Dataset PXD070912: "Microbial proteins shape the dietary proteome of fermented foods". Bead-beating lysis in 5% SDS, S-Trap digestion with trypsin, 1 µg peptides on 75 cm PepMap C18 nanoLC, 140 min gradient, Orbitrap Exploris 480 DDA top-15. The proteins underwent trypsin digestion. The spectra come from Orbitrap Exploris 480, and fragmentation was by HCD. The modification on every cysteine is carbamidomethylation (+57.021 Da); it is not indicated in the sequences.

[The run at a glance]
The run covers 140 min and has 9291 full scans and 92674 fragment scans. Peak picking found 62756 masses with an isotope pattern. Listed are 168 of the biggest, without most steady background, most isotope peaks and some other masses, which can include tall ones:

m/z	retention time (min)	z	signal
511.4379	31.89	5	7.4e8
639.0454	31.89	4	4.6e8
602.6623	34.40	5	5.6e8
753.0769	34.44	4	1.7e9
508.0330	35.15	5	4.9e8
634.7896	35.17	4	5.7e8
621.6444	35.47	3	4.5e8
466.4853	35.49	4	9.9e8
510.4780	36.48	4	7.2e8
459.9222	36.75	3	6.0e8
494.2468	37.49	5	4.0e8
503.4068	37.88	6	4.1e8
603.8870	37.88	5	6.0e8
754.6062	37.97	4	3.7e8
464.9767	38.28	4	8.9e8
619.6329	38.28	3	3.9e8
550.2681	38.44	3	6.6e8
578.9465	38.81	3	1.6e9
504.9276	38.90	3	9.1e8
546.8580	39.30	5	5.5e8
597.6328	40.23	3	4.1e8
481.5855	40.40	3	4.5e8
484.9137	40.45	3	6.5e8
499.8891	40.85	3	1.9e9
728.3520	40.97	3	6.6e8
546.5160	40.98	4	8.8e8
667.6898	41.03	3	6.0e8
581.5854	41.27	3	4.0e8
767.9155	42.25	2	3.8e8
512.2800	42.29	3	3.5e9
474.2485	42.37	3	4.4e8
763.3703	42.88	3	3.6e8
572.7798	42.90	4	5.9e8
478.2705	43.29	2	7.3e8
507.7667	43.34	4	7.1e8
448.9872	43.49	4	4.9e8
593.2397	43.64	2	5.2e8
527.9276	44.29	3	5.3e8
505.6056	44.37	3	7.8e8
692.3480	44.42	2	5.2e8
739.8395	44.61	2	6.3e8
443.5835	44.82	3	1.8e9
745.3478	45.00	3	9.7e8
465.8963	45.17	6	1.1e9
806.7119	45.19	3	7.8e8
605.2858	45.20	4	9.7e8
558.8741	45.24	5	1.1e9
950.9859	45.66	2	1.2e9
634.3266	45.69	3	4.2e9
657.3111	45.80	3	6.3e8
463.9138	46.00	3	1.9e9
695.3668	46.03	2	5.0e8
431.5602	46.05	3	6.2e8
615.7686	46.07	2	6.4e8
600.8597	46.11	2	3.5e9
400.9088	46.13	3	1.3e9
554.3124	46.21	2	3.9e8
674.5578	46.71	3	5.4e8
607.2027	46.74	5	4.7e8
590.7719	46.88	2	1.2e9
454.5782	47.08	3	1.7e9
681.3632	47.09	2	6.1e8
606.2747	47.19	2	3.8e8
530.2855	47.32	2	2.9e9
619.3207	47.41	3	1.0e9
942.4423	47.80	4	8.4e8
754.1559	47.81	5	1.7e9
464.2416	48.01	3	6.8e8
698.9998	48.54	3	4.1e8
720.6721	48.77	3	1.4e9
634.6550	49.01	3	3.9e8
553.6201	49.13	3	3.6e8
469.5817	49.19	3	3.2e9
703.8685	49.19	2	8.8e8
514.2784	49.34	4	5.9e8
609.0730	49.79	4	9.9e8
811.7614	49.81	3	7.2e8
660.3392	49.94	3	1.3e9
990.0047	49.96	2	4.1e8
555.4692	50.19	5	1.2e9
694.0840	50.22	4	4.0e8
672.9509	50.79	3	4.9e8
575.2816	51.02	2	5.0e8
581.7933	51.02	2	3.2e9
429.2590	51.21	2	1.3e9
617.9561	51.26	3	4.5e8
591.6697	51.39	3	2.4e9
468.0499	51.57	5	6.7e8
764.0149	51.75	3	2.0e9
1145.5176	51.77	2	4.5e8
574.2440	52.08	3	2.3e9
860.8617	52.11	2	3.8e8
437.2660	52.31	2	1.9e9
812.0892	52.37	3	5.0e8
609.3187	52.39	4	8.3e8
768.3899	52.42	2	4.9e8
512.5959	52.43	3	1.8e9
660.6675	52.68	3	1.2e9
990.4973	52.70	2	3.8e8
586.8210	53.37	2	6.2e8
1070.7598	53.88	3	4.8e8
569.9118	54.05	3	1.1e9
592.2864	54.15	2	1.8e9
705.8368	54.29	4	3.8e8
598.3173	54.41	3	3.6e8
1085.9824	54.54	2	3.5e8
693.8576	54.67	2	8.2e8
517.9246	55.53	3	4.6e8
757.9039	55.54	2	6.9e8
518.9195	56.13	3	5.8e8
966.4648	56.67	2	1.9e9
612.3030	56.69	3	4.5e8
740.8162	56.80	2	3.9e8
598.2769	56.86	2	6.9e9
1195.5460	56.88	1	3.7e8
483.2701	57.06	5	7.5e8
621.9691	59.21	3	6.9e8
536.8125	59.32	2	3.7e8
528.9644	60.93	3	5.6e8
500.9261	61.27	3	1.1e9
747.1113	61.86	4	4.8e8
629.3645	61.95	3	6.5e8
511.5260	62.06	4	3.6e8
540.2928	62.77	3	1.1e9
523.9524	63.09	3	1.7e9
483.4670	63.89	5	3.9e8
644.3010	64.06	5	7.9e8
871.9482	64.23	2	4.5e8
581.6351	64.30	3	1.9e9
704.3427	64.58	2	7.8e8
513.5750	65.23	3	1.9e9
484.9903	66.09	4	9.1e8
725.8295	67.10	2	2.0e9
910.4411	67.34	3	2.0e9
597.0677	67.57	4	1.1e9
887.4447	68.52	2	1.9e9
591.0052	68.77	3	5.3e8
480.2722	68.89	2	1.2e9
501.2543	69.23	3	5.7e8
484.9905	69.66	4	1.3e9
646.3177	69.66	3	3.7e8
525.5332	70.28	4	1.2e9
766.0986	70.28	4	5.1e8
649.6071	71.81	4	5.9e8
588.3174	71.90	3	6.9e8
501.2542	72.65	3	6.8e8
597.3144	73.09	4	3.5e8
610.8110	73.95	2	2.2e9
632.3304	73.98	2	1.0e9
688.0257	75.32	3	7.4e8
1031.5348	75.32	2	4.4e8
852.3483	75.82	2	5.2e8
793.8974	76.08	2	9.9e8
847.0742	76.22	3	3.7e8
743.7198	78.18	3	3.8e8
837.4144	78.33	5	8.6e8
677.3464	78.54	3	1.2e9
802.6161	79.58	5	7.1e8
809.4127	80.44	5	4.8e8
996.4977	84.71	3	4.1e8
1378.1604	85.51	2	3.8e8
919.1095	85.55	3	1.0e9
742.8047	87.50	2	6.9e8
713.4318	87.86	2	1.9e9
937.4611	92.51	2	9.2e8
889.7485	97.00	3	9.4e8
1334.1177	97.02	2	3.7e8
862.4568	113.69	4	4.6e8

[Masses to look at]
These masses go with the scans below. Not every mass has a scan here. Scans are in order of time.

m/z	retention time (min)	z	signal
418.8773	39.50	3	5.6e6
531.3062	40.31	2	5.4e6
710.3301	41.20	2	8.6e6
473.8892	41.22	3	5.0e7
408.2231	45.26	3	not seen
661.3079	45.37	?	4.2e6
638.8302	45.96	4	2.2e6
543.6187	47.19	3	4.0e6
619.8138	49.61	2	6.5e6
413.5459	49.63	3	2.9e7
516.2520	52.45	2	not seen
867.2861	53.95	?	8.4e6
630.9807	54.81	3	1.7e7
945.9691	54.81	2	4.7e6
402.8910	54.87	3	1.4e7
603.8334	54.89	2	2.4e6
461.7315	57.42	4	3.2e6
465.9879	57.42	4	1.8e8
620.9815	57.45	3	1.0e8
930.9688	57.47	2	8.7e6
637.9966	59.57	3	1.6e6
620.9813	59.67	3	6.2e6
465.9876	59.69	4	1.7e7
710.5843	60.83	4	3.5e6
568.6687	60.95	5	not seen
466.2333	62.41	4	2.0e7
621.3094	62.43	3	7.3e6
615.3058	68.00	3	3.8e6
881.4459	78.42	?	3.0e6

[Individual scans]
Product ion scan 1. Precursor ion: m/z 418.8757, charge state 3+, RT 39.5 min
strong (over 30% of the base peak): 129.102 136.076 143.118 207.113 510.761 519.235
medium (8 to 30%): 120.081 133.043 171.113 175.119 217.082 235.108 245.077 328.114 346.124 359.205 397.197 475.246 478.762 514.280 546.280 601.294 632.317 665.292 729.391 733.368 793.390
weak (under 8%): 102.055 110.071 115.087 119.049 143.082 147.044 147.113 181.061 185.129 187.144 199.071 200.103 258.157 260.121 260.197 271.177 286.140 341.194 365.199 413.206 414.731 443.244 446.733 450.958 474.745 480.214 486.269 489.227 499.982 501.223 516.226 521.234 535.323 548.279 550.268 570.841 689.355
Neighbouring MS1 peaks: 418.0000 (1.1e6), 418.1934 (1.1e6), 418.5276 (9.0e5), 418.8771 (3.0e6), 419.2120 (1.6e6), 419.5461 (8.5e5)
Candidate sequences:
- YAAGVKDM[Oxidation]LDR (confidence 99%)
Peak identities:
imm. Y 136.076
y1 175.119
internal-AAG 200.103
a2 207.113
b2 235.108
y6-CH4SO++ 365.199
y6++ 397.197
precursor-NH3+++ 413.206
y7-CH4SO++ 414.731
y8-CH4SO++ 443.244
y7++ 446.733
y8++ 475.246
y9-CH4SO++ 478.762
y4-CH4SO 486.269
y9++ 510.761
y10-CH4SO++ 514.280
y10++ 546.280
y4 550.268
y5-CH4SO 601.294
y5 665.292
y6-CH4SO 729.391
y6 793.390

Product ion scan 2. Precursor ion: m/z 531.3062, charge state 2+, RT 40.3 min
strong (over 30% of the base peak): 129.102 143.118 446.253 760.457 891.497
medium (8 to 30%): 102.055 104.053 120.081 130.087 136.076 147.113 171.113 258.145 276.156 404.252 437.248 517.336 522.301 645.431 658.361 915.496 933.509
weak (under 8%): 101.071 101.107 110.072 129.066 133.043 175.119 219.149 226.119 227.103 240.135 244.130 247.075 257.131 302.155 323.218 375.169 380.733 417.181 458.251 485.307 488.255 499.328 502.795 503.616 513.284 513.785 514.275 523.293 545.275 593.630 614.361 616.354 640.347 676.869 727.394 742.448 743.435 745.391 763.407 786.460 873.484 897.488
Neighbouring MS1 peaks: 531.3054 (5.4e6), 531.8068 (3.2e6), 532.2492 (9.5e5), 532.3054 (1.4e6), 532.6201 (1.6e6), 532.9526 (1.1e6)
Candidate sequences:
- GIMDKIKEK (confidence 99%)
Peak identities:
imm. K 101.107
imm. E 102.055
imm. M 104.053
y1-H2O 129.102
y1-NH3 130.087
a2 143.118
y1 147.113
b2 171.113
internal-DK 244.130
internal-MD 247.075
y2-H2O 258.145
y2 276.156
b3 302.155
y5++ 323.218
internal-MDK 375.169
y6++ 380.733
y3 404.252
b4 417.181
y7-H2O++ 437.248
y7++ 446.253
b8++ 458.251
internal-DKIK 485.307
internal-IMDK 488.255
y4-H2O 499.328
y8++ 502.795
y4 517.336
precursor-H2O++ 522.301
b5 545.275
b6-H2O 640.347
y5 645.431
b6 658.361
y6-H2O 742.448
y6-NH3 743.435
y6 760.457
b7 786.460
y7-H2O 873.484
y7 891.497
b8-H2O 897.488
b8 915.496

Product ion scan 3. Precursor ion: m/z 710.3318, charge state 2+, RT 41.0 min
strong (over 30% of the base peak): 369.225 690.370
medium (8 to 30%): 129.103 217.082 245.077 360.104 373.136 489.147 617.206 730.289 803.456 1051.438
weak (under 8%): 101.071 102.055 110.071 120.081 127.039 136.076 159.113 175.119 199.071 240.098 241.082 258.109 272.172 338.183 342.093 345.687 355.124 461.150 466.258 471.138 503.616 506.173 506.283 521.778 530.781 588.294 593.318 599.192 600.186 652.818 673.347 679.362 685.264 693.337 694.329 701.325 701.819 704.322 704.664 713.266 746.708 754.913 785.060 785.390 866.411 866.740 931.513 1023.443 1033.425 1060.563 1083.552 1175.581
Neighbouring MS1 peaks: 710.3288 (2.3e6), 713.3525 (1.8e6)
Candidate sequences:
- DEDEQIPSHPPR (confidence 99%)
Peak identities:
imm. Q 101.071
imm. E 102.055
imm. H 110.071
y1 175.119
a2 217.082
internal-EQ-H2O 240.098
b2 245.077
internal-EQ 258.109
y2 272.172
b3-H2O 342.093
y6++ 345.687
internal-DEQ-H2O 355.124
b3 360.104
y3 369.225
internal-DEQ 373.136
a4 461.150
y8++ 466.258
b4-H2O 471.138
b4 489.147
y4 506.283
y9-H2O++ 521.778
y9++ 530.781
y10++ 588.294
y5 593.318
b5-H2O 599.192
b5 617.206
y11++ 652.818
y6-NH3 673.347
y6 690.370
precursor-H2O++ 701.325
precursor-NH3++ 701.819
b6-NH3 713.266
b6 730.289
y7 803.456
y8 931.513
a9 1023.443
b9-H2O 1033.425
b9 1051.438
y9 1060.563
y10 1175.581

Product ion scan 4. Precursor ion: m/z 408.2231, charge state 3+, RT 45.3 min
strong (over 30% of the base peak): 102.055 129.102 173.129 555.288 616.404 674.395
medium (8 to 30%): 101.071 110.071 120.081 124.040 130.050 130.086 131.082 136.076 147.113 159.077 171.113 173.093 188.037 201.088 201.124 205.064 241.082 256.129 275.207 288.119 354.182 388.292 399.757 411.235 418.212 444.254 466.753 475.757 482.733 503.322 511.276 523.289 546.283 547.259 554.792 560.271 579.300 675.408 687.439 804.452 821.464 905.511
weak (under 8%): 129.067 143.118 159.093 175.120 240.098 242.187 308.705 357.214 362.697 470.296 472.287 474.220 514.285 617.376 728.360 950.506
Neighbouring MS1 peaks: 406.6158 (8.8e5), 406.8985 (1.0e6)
Candidate sequences:
- IGM[Oxidation]TETWLKK (confidence 99%)
Peak identities:
imm. E 102.055
y1-H2O 129.102
y1-NH3 130.086
a2 143.118
y1 147.113
imm. W 159.093
b2 171.113
y2 275.207
y3 388.292
y7-H2O++ 444.254
y9-CH4SO++ 523.289
y9-H2O++ 546.283
y9++ 555.288
y7 905.511

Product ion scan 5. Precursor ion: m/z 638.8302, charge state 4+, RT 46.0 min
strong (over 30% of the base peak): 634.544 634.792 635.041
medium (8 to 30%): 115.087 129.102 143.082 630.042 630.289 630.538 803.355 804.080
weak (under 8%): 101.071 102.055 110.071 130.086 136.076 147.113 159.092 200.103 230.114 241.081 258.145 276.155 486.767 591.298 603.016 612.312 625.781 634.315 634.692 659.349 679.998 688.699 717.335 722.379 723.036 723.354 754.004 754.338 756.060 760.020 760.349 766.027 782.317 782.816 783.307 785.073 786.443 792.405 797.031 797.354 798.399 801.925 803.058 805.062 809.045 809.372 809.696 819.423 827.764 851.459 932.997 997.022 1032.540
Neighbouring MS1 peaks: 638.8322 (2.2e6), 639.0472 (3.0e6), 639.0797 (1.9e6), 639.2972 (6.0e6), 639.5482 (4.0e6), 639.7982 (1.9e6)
Candidate sequences:
- AAGSTTAQYVGEKAAQAKDATVQTGK (confidence 90%)
Peak identities:
imm. Q 101.071
imm. E 102.055
a2 115.087
y1-H2O 129.102
y1-NH3 130.086
imm. Y 136.076
b2 143.082
y1 147.113
b3 200.103
y5-NH3++ 258.145
y20+++ 688.699
y21+++ 722.379
y22+++ 756.060
y23+++ 785.073
y16++ 801.925
y24+++ 804.080
y8 819.423
y25+++ 827.764
y17++ 851.459
y18++ 932.997
y19++ 997.022
y20++ 1032.540

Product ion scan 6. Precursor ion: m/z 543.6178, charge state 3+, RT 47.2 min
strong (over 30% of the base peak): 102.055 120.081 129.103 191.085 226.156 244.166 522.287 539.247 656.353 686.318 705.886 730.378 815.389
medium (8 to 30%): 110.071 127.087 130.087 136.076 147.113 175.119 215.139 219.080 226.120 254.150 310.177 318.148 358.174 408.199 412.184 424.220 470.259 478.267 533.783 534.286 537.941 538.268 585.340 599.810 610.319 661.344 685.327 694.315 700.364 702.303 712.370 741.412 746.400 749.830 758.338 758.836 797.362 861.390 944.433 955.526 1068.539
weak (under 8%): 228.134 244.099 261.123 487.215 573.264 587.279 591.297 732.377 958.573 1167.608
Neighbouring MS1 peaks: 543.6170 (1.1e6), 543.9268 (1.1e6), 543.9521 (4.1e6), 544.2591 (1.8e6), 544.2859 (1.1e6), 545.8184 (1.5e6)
Candidate sequences:
- M[Oxidation]AVLNEPKPYPEPK (confidence 99%)
Peak identities:
imm. E 102.055
y1-H2O 129.103
y1-NH3 130.087
imm. Y 136.076
y1 147.113
a2 191.085
b2 219.080
y2-H2O 226.156
y2 244.166
b3-CH4SO 254.150
b3 318.148
internal-PYP 358.174
y4 470.259
y8++ 478.267
precursor-CH4SO+++ 522.287
y9-H2O++ 533.783
y9-H2O++ 13C 534.286
precursor-NH3+++ 537.941
y10-NH3++ 591.297
y10++ 599.810
b6-CH4SO 610.319
y11++ 656.353
y12++ 705.886
y6-H2O 712.370
y6 730.378
y13++ 741.412
y8 955.526
Probable second peptide in the scan: IERVSDDEFNNYK (3+), giving y2 310.177, y3 424.220, b5 585.340, b6 700.364, b7 815.389, b8 944.433

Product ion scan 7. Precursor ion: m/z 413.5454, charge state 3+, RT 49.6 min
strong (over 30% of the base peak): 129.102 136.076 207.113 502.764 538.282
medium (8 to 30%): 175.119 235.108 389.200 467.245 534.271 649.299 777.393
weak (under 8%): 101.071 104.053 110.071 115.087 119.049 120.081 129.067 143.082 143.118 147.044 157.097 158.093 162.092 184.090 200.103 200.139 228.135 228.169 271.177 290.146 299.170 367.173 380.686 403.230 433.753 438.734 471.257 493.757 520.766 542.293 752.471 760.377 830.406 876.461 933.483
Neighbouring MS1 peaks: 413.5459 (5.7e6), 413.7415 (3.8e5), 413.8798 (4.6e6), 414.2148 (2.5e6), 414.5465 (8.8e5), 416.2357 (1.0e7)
Relative to scan 1, the neutral mass is about 15.99 Da lighter. Shared peaks include scan 1's b2 and y1. Moved by the same mass, divided by the ion's charge: that scan's y4 to 534.271, y5 to 649.299, y6 to 777.393, y6++ to 389.200, y7++ to 438.734.
Candidate sequences:
- YAAGVKDMLDR (confidence 99%)
Peak identities:
internal-AG-CO 101.071
imm. M 104.053
internal-AA-CO 115.087
internal-AG 129.067
internal-GV-CO 129.102
imm. Y 136.076
internal-AA 143.082
internal-GV 157.097
y1-NH3 158.093
y1 175.119
internal-AAG 200.103
a2 207.113
internal-AGV 228.135
internal-VK 228.169
b2 235.108
y2 290.146
internal-AAGV 299.170
y6-NH3++ 380.686
y6++ 389.200
y3 403.230
y7++ 438.734
y8++ 467.245
y9-H2O++ 493.757
y9++ 502.764
y4 534.271
y10++ 538.282
y5 649.299
y6 777.393
y7 876.461
y8 933.483

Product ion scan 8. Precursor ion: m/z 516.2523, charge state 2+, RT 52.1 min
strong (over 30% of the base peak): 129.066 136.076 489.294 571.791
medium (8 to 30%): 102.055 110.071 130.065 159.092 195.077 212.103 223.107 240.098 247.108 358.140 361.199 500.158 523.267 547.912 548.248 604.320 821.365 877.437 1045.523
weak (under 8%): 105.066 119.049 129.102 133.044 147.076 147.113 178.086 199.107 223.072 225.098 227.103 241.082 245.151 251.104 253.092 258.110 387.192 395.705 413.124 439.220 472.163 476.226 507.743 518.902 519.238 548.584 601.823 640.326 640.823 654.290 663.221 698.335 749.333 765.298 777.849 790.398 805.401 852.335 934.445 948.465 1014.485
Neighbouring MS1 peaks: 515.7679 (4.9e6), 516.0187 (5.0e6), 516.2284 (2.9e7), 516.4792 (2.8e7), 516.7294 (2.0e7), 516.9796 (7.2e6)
Candidate sequences: not identified

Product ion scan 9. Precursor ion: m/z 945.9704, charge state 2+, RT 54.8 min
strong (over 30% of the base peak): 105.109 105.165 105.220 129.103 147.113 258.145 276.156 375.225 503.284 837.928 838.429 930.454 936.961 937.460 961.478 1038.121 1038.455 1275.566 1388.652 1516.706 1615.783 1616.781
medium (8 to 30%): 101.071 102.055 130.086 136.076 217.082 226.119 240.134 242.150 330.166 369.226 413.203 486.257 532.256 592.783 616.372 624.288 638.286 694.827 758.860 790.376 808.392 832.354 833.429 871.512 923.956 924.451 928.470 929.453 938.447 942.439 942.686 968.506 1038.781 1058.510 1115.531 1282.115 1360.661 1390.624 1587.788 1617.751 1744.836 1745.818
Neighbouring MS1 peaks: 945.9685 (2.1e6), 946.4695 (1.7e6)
Candidate sequences:
- TDLLSREDQGCIQVEK (confidence 99%)
Peak identities:
imm. Q 101.071
imm. E 102.055
y1-H2O 129.103
y1-NH3 130.086
y1 147.113
b2 217.082
internal-IQ 242.150
y2-H2O 258.145
y2 276.156
b3 330.166
y3 375.225
y4-NH3 486.257
y4 503.284
y5 616.372
b11++ 638.286
b12++ 694.827
b13++ 758.860
b14++ 808.392
y14++ 837.928
y14++ 13C 838.429
b8 930.454
precursor-H2O++ 936.961
precursor-NH3++ 937.460
y8 961.478
b9 1058.510
b10 1115.531
b11 1275.566
a12 1360.661
b12 1388.652
b13 1516.706
a14 1587.788
b14 1615.783
b14 13C 1616.781
b15 1744.836

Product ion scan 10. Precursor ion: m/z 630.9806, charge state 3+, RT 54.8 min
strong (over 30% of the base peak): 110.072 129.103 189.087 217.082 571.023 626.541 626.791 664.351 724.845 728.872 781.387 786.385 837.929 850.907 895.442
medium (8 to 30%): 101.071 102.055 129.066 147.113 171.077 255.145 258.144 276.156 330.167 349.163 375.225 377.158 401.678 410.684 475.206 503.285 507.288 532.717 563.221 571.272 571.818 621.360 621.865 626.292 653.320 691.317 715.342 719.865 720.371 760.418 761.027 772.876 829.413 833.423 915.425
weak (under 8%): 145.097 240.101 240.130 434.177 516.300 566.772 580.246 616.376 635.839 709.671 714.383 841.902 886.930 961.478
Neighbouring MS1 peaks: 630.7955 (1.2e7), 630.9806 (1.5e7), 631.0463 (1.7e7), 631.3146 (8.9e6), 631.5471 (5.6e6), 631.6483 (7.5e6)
Same neutral mass as scan 9, at another charge and at about the same time. Shared peaks include scan 9's b2, b3, y1, y2, y3, y4, y8 and y14++.
Candidate sequences:
- TDLLSREDQGCIQVEK (confidence 99%)
Peak identities:
imm. Q 101.071
imm. E 102.055
y1-H2O 129.103
y1 147.113
a2 189.087
b2 217.082
y2-H2O 258.144
y2 276.156
b3 330.167
y3 375.225
y4 503.285
y12++ 724.845
y13-NH3++ 772.876
y13++ 781.387
y14-NH3++ 829.413
y7 833.423
y14++ 837.929
y15-NH3++ 886.930
y15++ 895.442
y8 961.478

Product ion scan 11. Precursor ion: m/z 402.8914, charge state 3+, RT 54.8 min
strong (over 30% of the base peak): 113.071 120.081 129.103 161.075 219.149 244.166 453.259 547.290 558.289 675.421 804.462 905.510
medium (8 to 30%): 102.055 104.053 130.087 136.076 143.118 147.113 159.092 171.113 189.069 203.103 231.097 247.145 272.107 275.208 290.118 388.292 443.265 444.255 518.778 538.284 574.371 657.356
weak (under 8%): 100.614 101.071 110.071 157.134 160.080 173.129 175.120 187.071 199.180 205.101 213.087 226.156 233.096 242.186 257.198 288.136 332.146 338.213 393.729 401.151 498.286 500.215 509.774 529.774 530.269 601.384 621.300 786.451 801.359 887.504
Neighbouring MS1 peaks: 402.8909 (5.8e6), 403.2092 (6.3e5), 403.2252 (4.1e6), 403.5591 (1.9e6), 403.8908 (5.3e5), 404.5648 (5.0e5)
Against scan 4, the neutral mass is about 16.00 Da lighter. Shared peaks include scan 4's b2, y1, y2, y3 and y7. Moved by the same mass, divided by the ion's charge: scan 4's y9++ to 547.290.
Candidate sequences:
- IGMTETWLKK (confidence 99%)
Peak identities:
imm. E 102.055
imm. M 104.053
y1-H2O 129.103
y1-NH3 130.087
a2 143.118
y1 147.113
imm. W 159.092
internal-GM-CO 161.075
b2 171.113
internal-GM 189.069
internal-TE-CO 203.103
internal-MT-CO 205.101
internal-TE-H2O 213.087
internal-TE 231.097
internal-MT 233.096
internal-LK 242.186
y2-H2O 257.198
internal-GMT-H2O 272.107
y2 275.208
internal-TW 288.136
internal-GMT 290.118
internal-TET 332.146
y5++ 338.213
y3 388.292
y6-H2O++ 393.729
y7-H2O++ 444.255
y7++ 453.259
y8-H2O++ 509.774
y8++ 518.778
y9-H2O++ 538.284
y9++ 547.290
y4 574.371
y5 675.421
y6-H2O 786.451
b7-H2O 801.359
y6 804.462
y7-H2O 887.504
y7 905.510

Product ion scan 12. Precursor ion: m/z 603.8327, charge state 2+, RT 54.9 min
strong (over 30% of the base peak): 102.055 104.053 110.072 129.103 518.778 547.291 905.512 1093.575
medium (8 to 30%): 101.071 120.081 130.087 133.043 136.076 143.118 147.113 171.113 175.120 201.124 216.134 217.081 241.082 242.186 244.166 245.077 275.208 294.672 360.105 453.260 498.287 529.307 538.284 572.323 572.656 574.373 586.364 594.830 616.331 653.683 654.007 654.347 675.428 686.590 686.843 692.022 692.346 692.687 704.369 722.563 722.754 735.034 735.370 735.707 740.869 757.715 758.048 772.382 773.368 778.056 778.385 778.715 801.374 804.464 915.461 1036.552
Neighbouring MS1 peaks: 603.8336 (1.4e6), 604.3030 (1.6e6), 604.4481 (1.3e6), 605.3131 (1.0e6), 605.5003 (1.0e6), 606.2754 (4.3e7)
The same neutral mass as scan 11, in a different charge state and at about the same time. Shared peaks include scan 11's y1, y2, y4, y6, y7, y7++, y8++ and y9++.
Candidate sequences:
- IGMTETWLKK (confidence 99%)
Peak identities:
imm. E 102.055
imm. M 104.053
y1-H2O 129.103
y1-NH3 130.087
a2 143.118
y1 147.113
b2 171.113
y2 275.208
y7++ 453.260
y8++ 518.778
y9-H2O++ 538.284
y9++ 547.291
y4 574.373
precursor-H2O++ 594.830
y6 804.464
y7 905.512
y8 1036.552
y9 1093.575

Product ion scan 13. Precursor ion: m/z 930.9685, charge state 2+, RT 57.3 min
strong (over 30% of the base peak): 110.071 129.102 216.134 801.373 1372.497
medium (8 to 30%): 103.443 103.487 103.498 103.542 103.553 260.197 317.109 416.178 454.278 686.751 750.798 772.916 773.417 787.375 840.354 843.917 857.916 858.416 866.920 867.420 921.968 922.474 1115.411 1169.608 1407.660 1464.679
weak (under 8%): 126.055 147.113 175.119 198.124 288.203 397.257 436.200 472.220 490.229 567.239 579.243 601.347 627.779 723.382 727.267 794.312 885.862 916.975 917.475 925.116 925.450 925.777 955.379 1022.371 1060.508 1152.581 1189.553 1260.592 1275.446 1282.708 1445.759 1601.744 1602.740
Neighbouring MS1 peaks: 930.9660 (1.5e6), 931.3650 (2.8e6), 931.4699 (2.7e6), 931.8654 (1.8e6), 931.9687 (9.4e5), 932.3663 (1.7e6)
Candidate sequences:
- SNDVYLPRDEAFGHLK (confidence 99%)
Peak identities:
imm. H 110.071
y1-H2O 129.102
y1 147.113
y2 260.197
b3 317.109
y3 397.257
b4 416.178
y4 454.278
internal-RDEA 472.220
b5 579.243
y5 601.347
y12++ 723.382
y13++ 772.916
y13++ 13C 773.417
b14++ 801.373
b15++ 857.916
b15++ 13C 858.416
precursor-H2O++ 921.968
precursor-H2O++ 13C 922.474
b9 1060.508
y10-NH3 1152.581
y10 1169.608
b10 1189.553
b11 1260.592
b12 1407.660
y12 1445.759
b13 1464.679
b14 1601.744
b14 13C 1602.740

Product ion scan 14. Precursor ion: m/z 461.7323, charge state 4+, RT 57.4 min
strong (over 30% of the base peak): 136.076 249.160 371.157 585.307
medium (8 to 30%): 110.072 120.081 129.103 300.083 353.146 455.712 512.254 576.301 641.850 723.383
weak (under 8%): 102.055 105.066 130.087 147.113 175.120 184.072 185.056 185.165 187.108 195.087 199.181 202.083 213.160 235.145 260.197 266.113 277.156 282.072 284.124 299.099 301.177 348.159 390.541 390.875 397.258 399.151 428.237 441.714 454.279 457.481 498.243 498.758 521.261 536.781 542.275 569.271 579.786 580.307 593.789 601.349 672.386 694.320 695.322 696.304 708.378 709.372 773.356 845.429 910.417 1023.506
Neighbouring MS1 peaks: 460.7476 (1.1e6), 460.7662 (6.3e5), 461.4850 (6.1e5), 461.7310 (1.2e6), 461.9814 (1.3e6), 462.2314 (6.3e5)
Compared with scan 13, this peptide measures about 17.02 Da lighter. Recurring here: scan 13's y1, y2, y3, y4, y5 and y12++. Moved by the same mass: that scan's b3 to 300.083, b4 to 399.151.
Candidate sequences:
- SN[Ammonia-loss]DVYLPRDEAFGHLK (confidence 60%)
- other (confidence 40%)
Peak identities:
imm. E 102.055
imm. H 110.072
imm. F 120.081
y1-H2O 129.103
y1-NH3 130.087
imm. Y 136.076
y1 147.113
b2 185.056
internal-GH 195.087
internal-YL-CO 249.160
y2 260.197
internal-YL 277.156
b3-H2O 282.072
b3 300.083
y5++ 301.177
internal-EAF 348.159
a4 371.157
y10+++ 390.541
y10+++ 13C 390.875
y3 397.258
b4 399.151
y11+++ 428.237
y4 454.279
y9++ 536.781
internal-PRDEA 569.271
y10-H2O++ 576.301
y10++ 585.307
y5 601.349
y11++ 641.850
y6 672.386
y12++ 723.383

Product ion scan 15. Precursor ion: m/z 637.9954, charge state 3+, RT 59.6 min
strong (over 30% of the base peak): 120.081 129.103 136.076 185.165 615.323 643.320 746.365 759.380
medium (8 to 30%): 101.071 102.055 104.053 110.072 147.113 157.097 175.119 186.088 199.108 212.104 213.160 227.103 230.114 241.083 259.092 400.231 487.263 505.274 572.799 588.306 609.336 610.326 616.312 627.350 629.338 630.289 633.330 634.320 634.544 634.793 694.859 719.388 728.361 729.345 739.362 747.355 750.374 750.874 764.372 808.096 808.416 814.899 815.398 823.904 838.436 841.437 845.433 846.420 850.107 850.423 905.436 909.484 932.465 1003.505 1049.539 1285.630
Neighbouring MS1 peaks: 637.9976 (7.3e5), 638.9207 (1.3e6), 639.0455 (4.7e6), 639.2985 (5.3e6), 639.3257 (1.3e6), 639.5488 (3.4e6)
Candidate sequences: unknown

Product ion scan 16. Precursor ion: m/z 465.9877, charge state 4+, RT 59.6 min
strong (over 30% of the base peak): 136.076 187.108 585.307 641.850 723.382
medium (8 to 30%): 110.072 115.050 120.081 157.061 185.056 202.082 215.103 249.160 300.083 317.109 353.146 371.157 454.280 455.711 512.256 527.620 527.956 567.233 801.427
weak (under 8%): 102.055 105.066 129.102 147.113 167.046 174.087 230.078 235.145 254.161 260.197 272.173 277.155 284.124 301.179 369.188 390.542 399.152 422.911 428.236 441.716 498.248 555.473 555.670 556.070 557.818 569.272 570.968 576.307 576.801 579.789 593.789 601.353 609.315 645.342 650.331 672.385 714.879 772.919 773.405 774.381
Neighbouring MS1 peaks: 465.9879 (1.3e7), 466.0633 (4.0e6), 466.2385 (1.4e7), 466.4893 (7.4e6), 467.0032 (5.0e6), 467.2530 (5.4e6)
The same neutral mass as scan 13, at another charge, but 2 min later. The peaks in common include scan 13's b3, y1, y2, y4, y5, y12++ and y13++.
Candidate sequences:
- SNDVYLPRDEAFGHLK (confidence 99%)
Peak identities:
imm. E 102.055
imm. H 110.072
imm. F 120.081
y1-H2O 129.102
imm. Y 136.076
y1 147.113
a2 174.087
b2-NH3 185.056
internal-DV-CO 187.108
b2 202.082
internal-DV 215.103
internal-ND 230.078
internal-YL-CO 249.160
internal-PR 254.161
y2 260.197
internal-YL 277.155
b3-NH3 300.083
y5++ 301.179
b3 317.109
internal-PRD 369.188
y10+++ 390.542
b4-NH3 399.152
y11+++ 428.236
y4 454.280
internal-PRDEA 569.272
y10-H2O++ 576.307
y10++ 585.307
y5 601.353
y11++ 641.850
y6 672.385
y12++ 723.382
y13++ 772.919
y7 801.427

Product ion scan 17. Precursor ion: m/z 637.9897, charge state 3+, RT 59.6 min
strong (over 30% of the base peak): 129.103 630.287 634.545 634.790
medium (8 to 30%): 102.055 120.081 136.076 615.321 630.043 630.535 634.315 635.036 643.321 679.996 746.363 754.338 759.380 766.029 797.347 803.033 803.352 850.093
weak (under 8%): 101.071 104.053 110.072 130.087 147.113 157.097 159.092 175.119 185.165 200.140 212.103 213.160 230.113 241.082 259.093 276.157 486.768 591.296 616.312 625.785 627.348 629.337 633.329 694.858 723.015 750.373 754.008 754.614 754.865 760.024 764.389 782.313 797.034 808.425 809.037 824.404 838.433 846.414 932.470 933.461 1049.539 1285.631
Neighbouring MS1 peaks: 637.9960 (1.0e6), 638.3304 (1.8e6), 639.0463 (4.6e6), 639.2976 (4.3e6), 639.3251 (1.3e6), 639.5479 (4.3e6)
Candidate sequences: no peptide assigned

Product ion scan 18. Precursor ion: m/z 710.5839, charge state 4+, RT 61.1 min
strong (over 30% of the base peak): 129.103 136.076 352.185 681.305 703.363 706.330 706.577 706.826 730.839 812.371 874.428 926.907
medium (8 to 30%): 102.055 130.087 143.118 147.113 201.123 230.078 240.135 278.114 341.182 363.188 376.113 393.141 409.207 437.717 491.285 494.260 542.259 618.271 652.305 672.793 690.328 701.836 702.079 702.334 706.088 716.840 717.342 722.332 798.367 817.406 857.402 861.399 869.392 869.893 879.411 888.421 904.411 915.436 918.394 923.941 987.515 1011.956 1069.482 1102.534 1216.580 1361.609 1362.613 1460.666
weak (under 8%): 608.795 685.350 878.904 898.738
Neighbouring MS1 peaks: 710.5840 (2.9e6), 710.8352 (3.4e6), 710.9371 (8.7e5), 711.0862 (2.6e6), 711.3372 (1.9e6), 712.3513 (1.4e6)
Candidate sequences:
- KEYDRIYDYDVYNDLGNPDKSEK (confidence 99%)
Peak identities:
imm. E 102.055
y1-H2O 129.103
y1-NH3 130.087
imm. Y 136.076
y1 147.113
internal-ND 230.078
b2-H2O 240.135
internal-YN 278.114
internal-PDK 341.182
y6++ 352.185
y3 363.188
internal-YND 393.141
y7++ 409.207
y8++ 437.717
y4 491.285
y9++ 494.260
b8++ 542.259
y11++ 608.795
b14+++ 618.271
b10-NH3++ 672.793
b10++ 681.305
y6-H2O 685.350
y12++ 690.328
y6 703.363
precursor-NH3++++ 706.330
precursor-NH3++++ 13C 706.577
precursor-NH3++++ 13C2 706.826
b11-NH3++ 722.332
b11++ 730.839
b12++ 812.371
y7 817.406
y8-NH3 857.402
y21+++ 861.399
b13++ 869.392
y15-H2O++ 869.893
y8 874.428
y15++ 878.904
y15++ 13C 879.411
y22+++ 904.411
b14-NH3++ 918.394
b14++ 926.907
y9 987.515
b16++ 1011.956
y10 1102.534
y11 1216.580
b10 1361.609
y12-NH3 1362.613
b11 1460.666

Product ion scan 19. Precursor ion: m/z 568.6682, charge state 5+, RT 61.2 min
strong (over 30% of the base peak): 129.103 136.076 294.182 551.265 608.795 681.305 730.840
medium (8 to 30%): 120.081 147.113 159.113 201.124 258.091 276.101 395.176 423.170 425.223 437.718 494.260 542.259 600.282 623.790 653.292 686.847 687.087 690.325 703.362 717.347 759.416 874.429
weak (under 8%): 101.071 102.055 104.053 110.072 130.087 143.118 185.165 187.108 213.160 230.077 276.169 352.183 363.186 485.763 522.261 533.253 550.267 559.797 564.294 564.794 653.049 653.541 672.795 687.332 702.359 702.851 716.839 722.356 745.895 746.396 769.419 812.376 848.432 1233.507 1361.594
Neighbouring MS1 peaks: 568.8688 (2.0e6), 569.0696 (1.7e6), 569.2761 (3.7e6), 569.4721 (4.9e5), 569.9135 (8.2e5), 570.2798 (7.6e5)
Same neutral mass as scan 18, in a different charge state and at about the same time. The peaks in common include that scan's y3, y6, y6++, y8, y8++, y9++, y11++ and y12++.
Candidate sequences:
- KEYDRIYDYDVYNDLGNPDKSEK (confidence 90%)
Peak identities:
imm. E 102.055
y1-H2O 129.103
y1-NH3 130.087
imm. Y 136.076
y1 147.113
internal-ND 230.077
y6++ 352.183
y3 363.186
y8++ 437.718
y9++ 494.260
b8-H2O++ 533.253
b8++ 542.259
y11-NH3++ 600.282
y11++ 608.795
b9++ 623.790
b10-NH3++ 672.795
b10++ 681.305
y12++ 690.325
y6 703.362
b11++ 730.840
b12++ 812.376
y8 874.429
b10 1361.594

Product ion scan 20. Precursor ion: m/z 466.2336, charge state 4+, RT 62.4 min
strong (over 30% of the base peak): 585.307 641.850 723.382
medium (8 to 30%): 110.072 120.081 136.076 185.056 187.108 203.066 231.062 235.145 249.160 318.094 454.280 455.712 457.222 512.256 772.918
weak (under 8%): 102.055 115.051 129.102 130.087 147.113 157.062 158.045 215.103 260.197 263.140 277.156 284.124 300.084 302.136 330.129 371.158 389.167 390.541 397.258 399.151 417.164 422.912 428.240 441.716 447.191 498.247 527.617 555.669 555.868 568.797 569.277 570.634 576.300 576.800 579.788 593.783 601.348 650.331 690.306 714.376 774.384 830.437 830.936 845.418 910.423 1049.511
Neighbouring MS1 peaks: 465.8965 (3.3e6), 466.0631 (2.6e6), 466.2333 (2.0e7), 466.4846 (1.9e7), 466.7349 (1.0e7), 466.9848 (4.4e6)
Against scan 13, this peptide measures about 0.98 Da heavier. Recurring here: scan 13's y1, y2, y3, y4, y5, y12++ and y13++. Moved by the same mass: scan 13's b3 to 318.094, b4 to 417.164.
Candidate sequences:
- SN[Deamidated]DVYLPRDEAFGHLK (confidence 98%)
Peak identities:
imm. E 102.055
imm. H 110.072
imm. F 120.081
y1-H2O 129.102
y1-NH3 130.087
imm. Y 136.076
y1 147.113
b2-H2O 185.056
internal-DV-CO 187.108
b2 203.066
internal-DV 215.103
internal-N[Deamidated]D 231.062
internal-VY-CO 235.145
internal-YL-CO 249.160
y2 260.197
internal-VY 263.140
internal-YL 277.156
b3-H2O 300.084
b3 318.094
internal-N[Deamidated]DV 330.129
a4 389.167
y10+++ 390.541
y3 397.258
b4-H2O 399.151
b4 417.164
y11+++ 428.240
y4 454.280
y10-H2O++ 576.300
y10-NH3++ 576.800
y10++ 585.307
y5 601.348
y11++ 641.850
y12-H2O++ 714.376
y12++ 723.382
y13++ 772.918
y14++ 830.437
y14++ 13C 830.936

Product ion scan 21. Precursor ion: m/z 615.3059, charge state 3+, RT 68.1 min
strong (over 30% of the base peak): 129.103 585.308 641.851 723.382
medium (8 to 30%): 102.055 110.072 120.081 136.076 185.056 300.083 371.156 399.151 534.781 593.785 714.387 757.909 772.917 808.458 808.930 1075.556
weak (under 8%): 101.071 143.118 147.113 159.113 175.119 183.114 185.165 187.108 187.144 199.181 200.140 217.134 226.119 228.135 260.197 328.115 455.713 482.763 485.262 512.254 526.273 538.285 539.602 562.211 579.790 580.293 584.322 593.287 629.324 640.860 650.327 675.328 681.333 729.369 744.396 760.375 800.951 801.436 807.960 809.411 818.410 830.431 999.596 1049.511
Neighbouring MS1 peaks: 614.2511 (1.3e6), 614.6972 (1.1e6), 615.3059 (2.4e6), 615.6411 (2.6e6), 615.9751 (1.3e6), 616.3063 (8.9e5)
Relative to scan 16, this peptide measures about 17.03 Da lighter. Recurring here: that scan's y1, y2, y10++, y11++, y12++ and y13++. Moved by the same mass: scan 16's b2 to 185.056, b3 to 300.083.
Candidate sequences:
- SN[Ammonia-loss]DVYLPRDEAFGHLK (confidence 75%)
- other (confidence 25%)
Peak identities:
imm. E 102.055
imm. H 110.072
imm. F 120.081
y1-H2O 129.103
imm. Y 136.076
y1 147.113
b2 185.056
y2 260.197
b3 300.083
a4 371.156
b4 399.151
b5 562.211
y5-NH3 584.322
y10++ 585.308
y11++ 641.851
y12++ 723.382
y13++ 772.917
y14++ 830.431

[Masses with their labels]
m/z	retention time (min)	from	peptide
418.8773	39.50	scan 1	YAAGVKDM[Oxidation]LDR
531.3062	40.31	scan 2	GIMDKIKEK
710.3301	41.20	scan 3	DEDEQIPSHPPR
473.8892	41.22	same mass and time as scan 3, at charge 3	DEDEQIPSHPPR
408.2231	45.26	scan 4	IGM[Oxidation]TETWLKK
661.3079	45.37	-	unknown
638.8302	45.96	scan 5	AAGSTTAQYVGEKAAQAKDATVQTGK
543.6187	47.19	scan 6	M[Oxidation]AVLNEPKPYPEPK
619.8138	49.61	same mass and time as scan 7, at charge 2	YAAGVKDMLDR
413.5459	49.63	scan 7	YAAGVKDMLDR
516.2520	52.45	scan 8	unknown
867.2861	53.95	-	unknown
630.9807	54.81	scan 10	TDLLSREDQGCIQVEK
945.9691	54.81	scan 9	TDLLSREDQGCIQVEK
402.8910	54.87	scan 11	IGMTETWLKK
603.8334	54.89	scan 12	IGMTETWLKK
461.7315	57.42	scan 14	SN[Ammonia-loss]DVYLPRDEAFGHLK (uncertain)
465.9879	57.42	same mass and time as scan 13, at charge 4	SNDVYLPRDEAFGHLK
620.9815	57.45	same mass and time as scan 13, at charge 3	SNDVYLPRDEAFGHLK
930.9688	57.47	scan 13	SNDVYLPRDEAFGHLK
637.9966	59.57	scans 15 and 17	unknown
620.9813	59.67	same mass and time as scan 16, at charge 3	SNDVYLPRDEAFGHLK
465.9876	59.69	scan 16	SNDVYLPRDEAFGHLK
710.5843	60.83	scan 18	KEYDRIYDYDVYNDLGNPDKSEK
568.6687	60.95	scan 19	KEYDRIYDYDVYNDLGNPDKSEK
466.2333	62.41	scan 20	SN[Deamidated]DVYLPRDEAFGHLK
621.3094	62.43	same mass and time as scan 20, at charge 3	SN[Deamidated]DVYLPRDEAFGHLK
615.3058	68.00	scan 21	SN[Ammonia-loss]DVYLPRDEAFGHLK (uncertain)
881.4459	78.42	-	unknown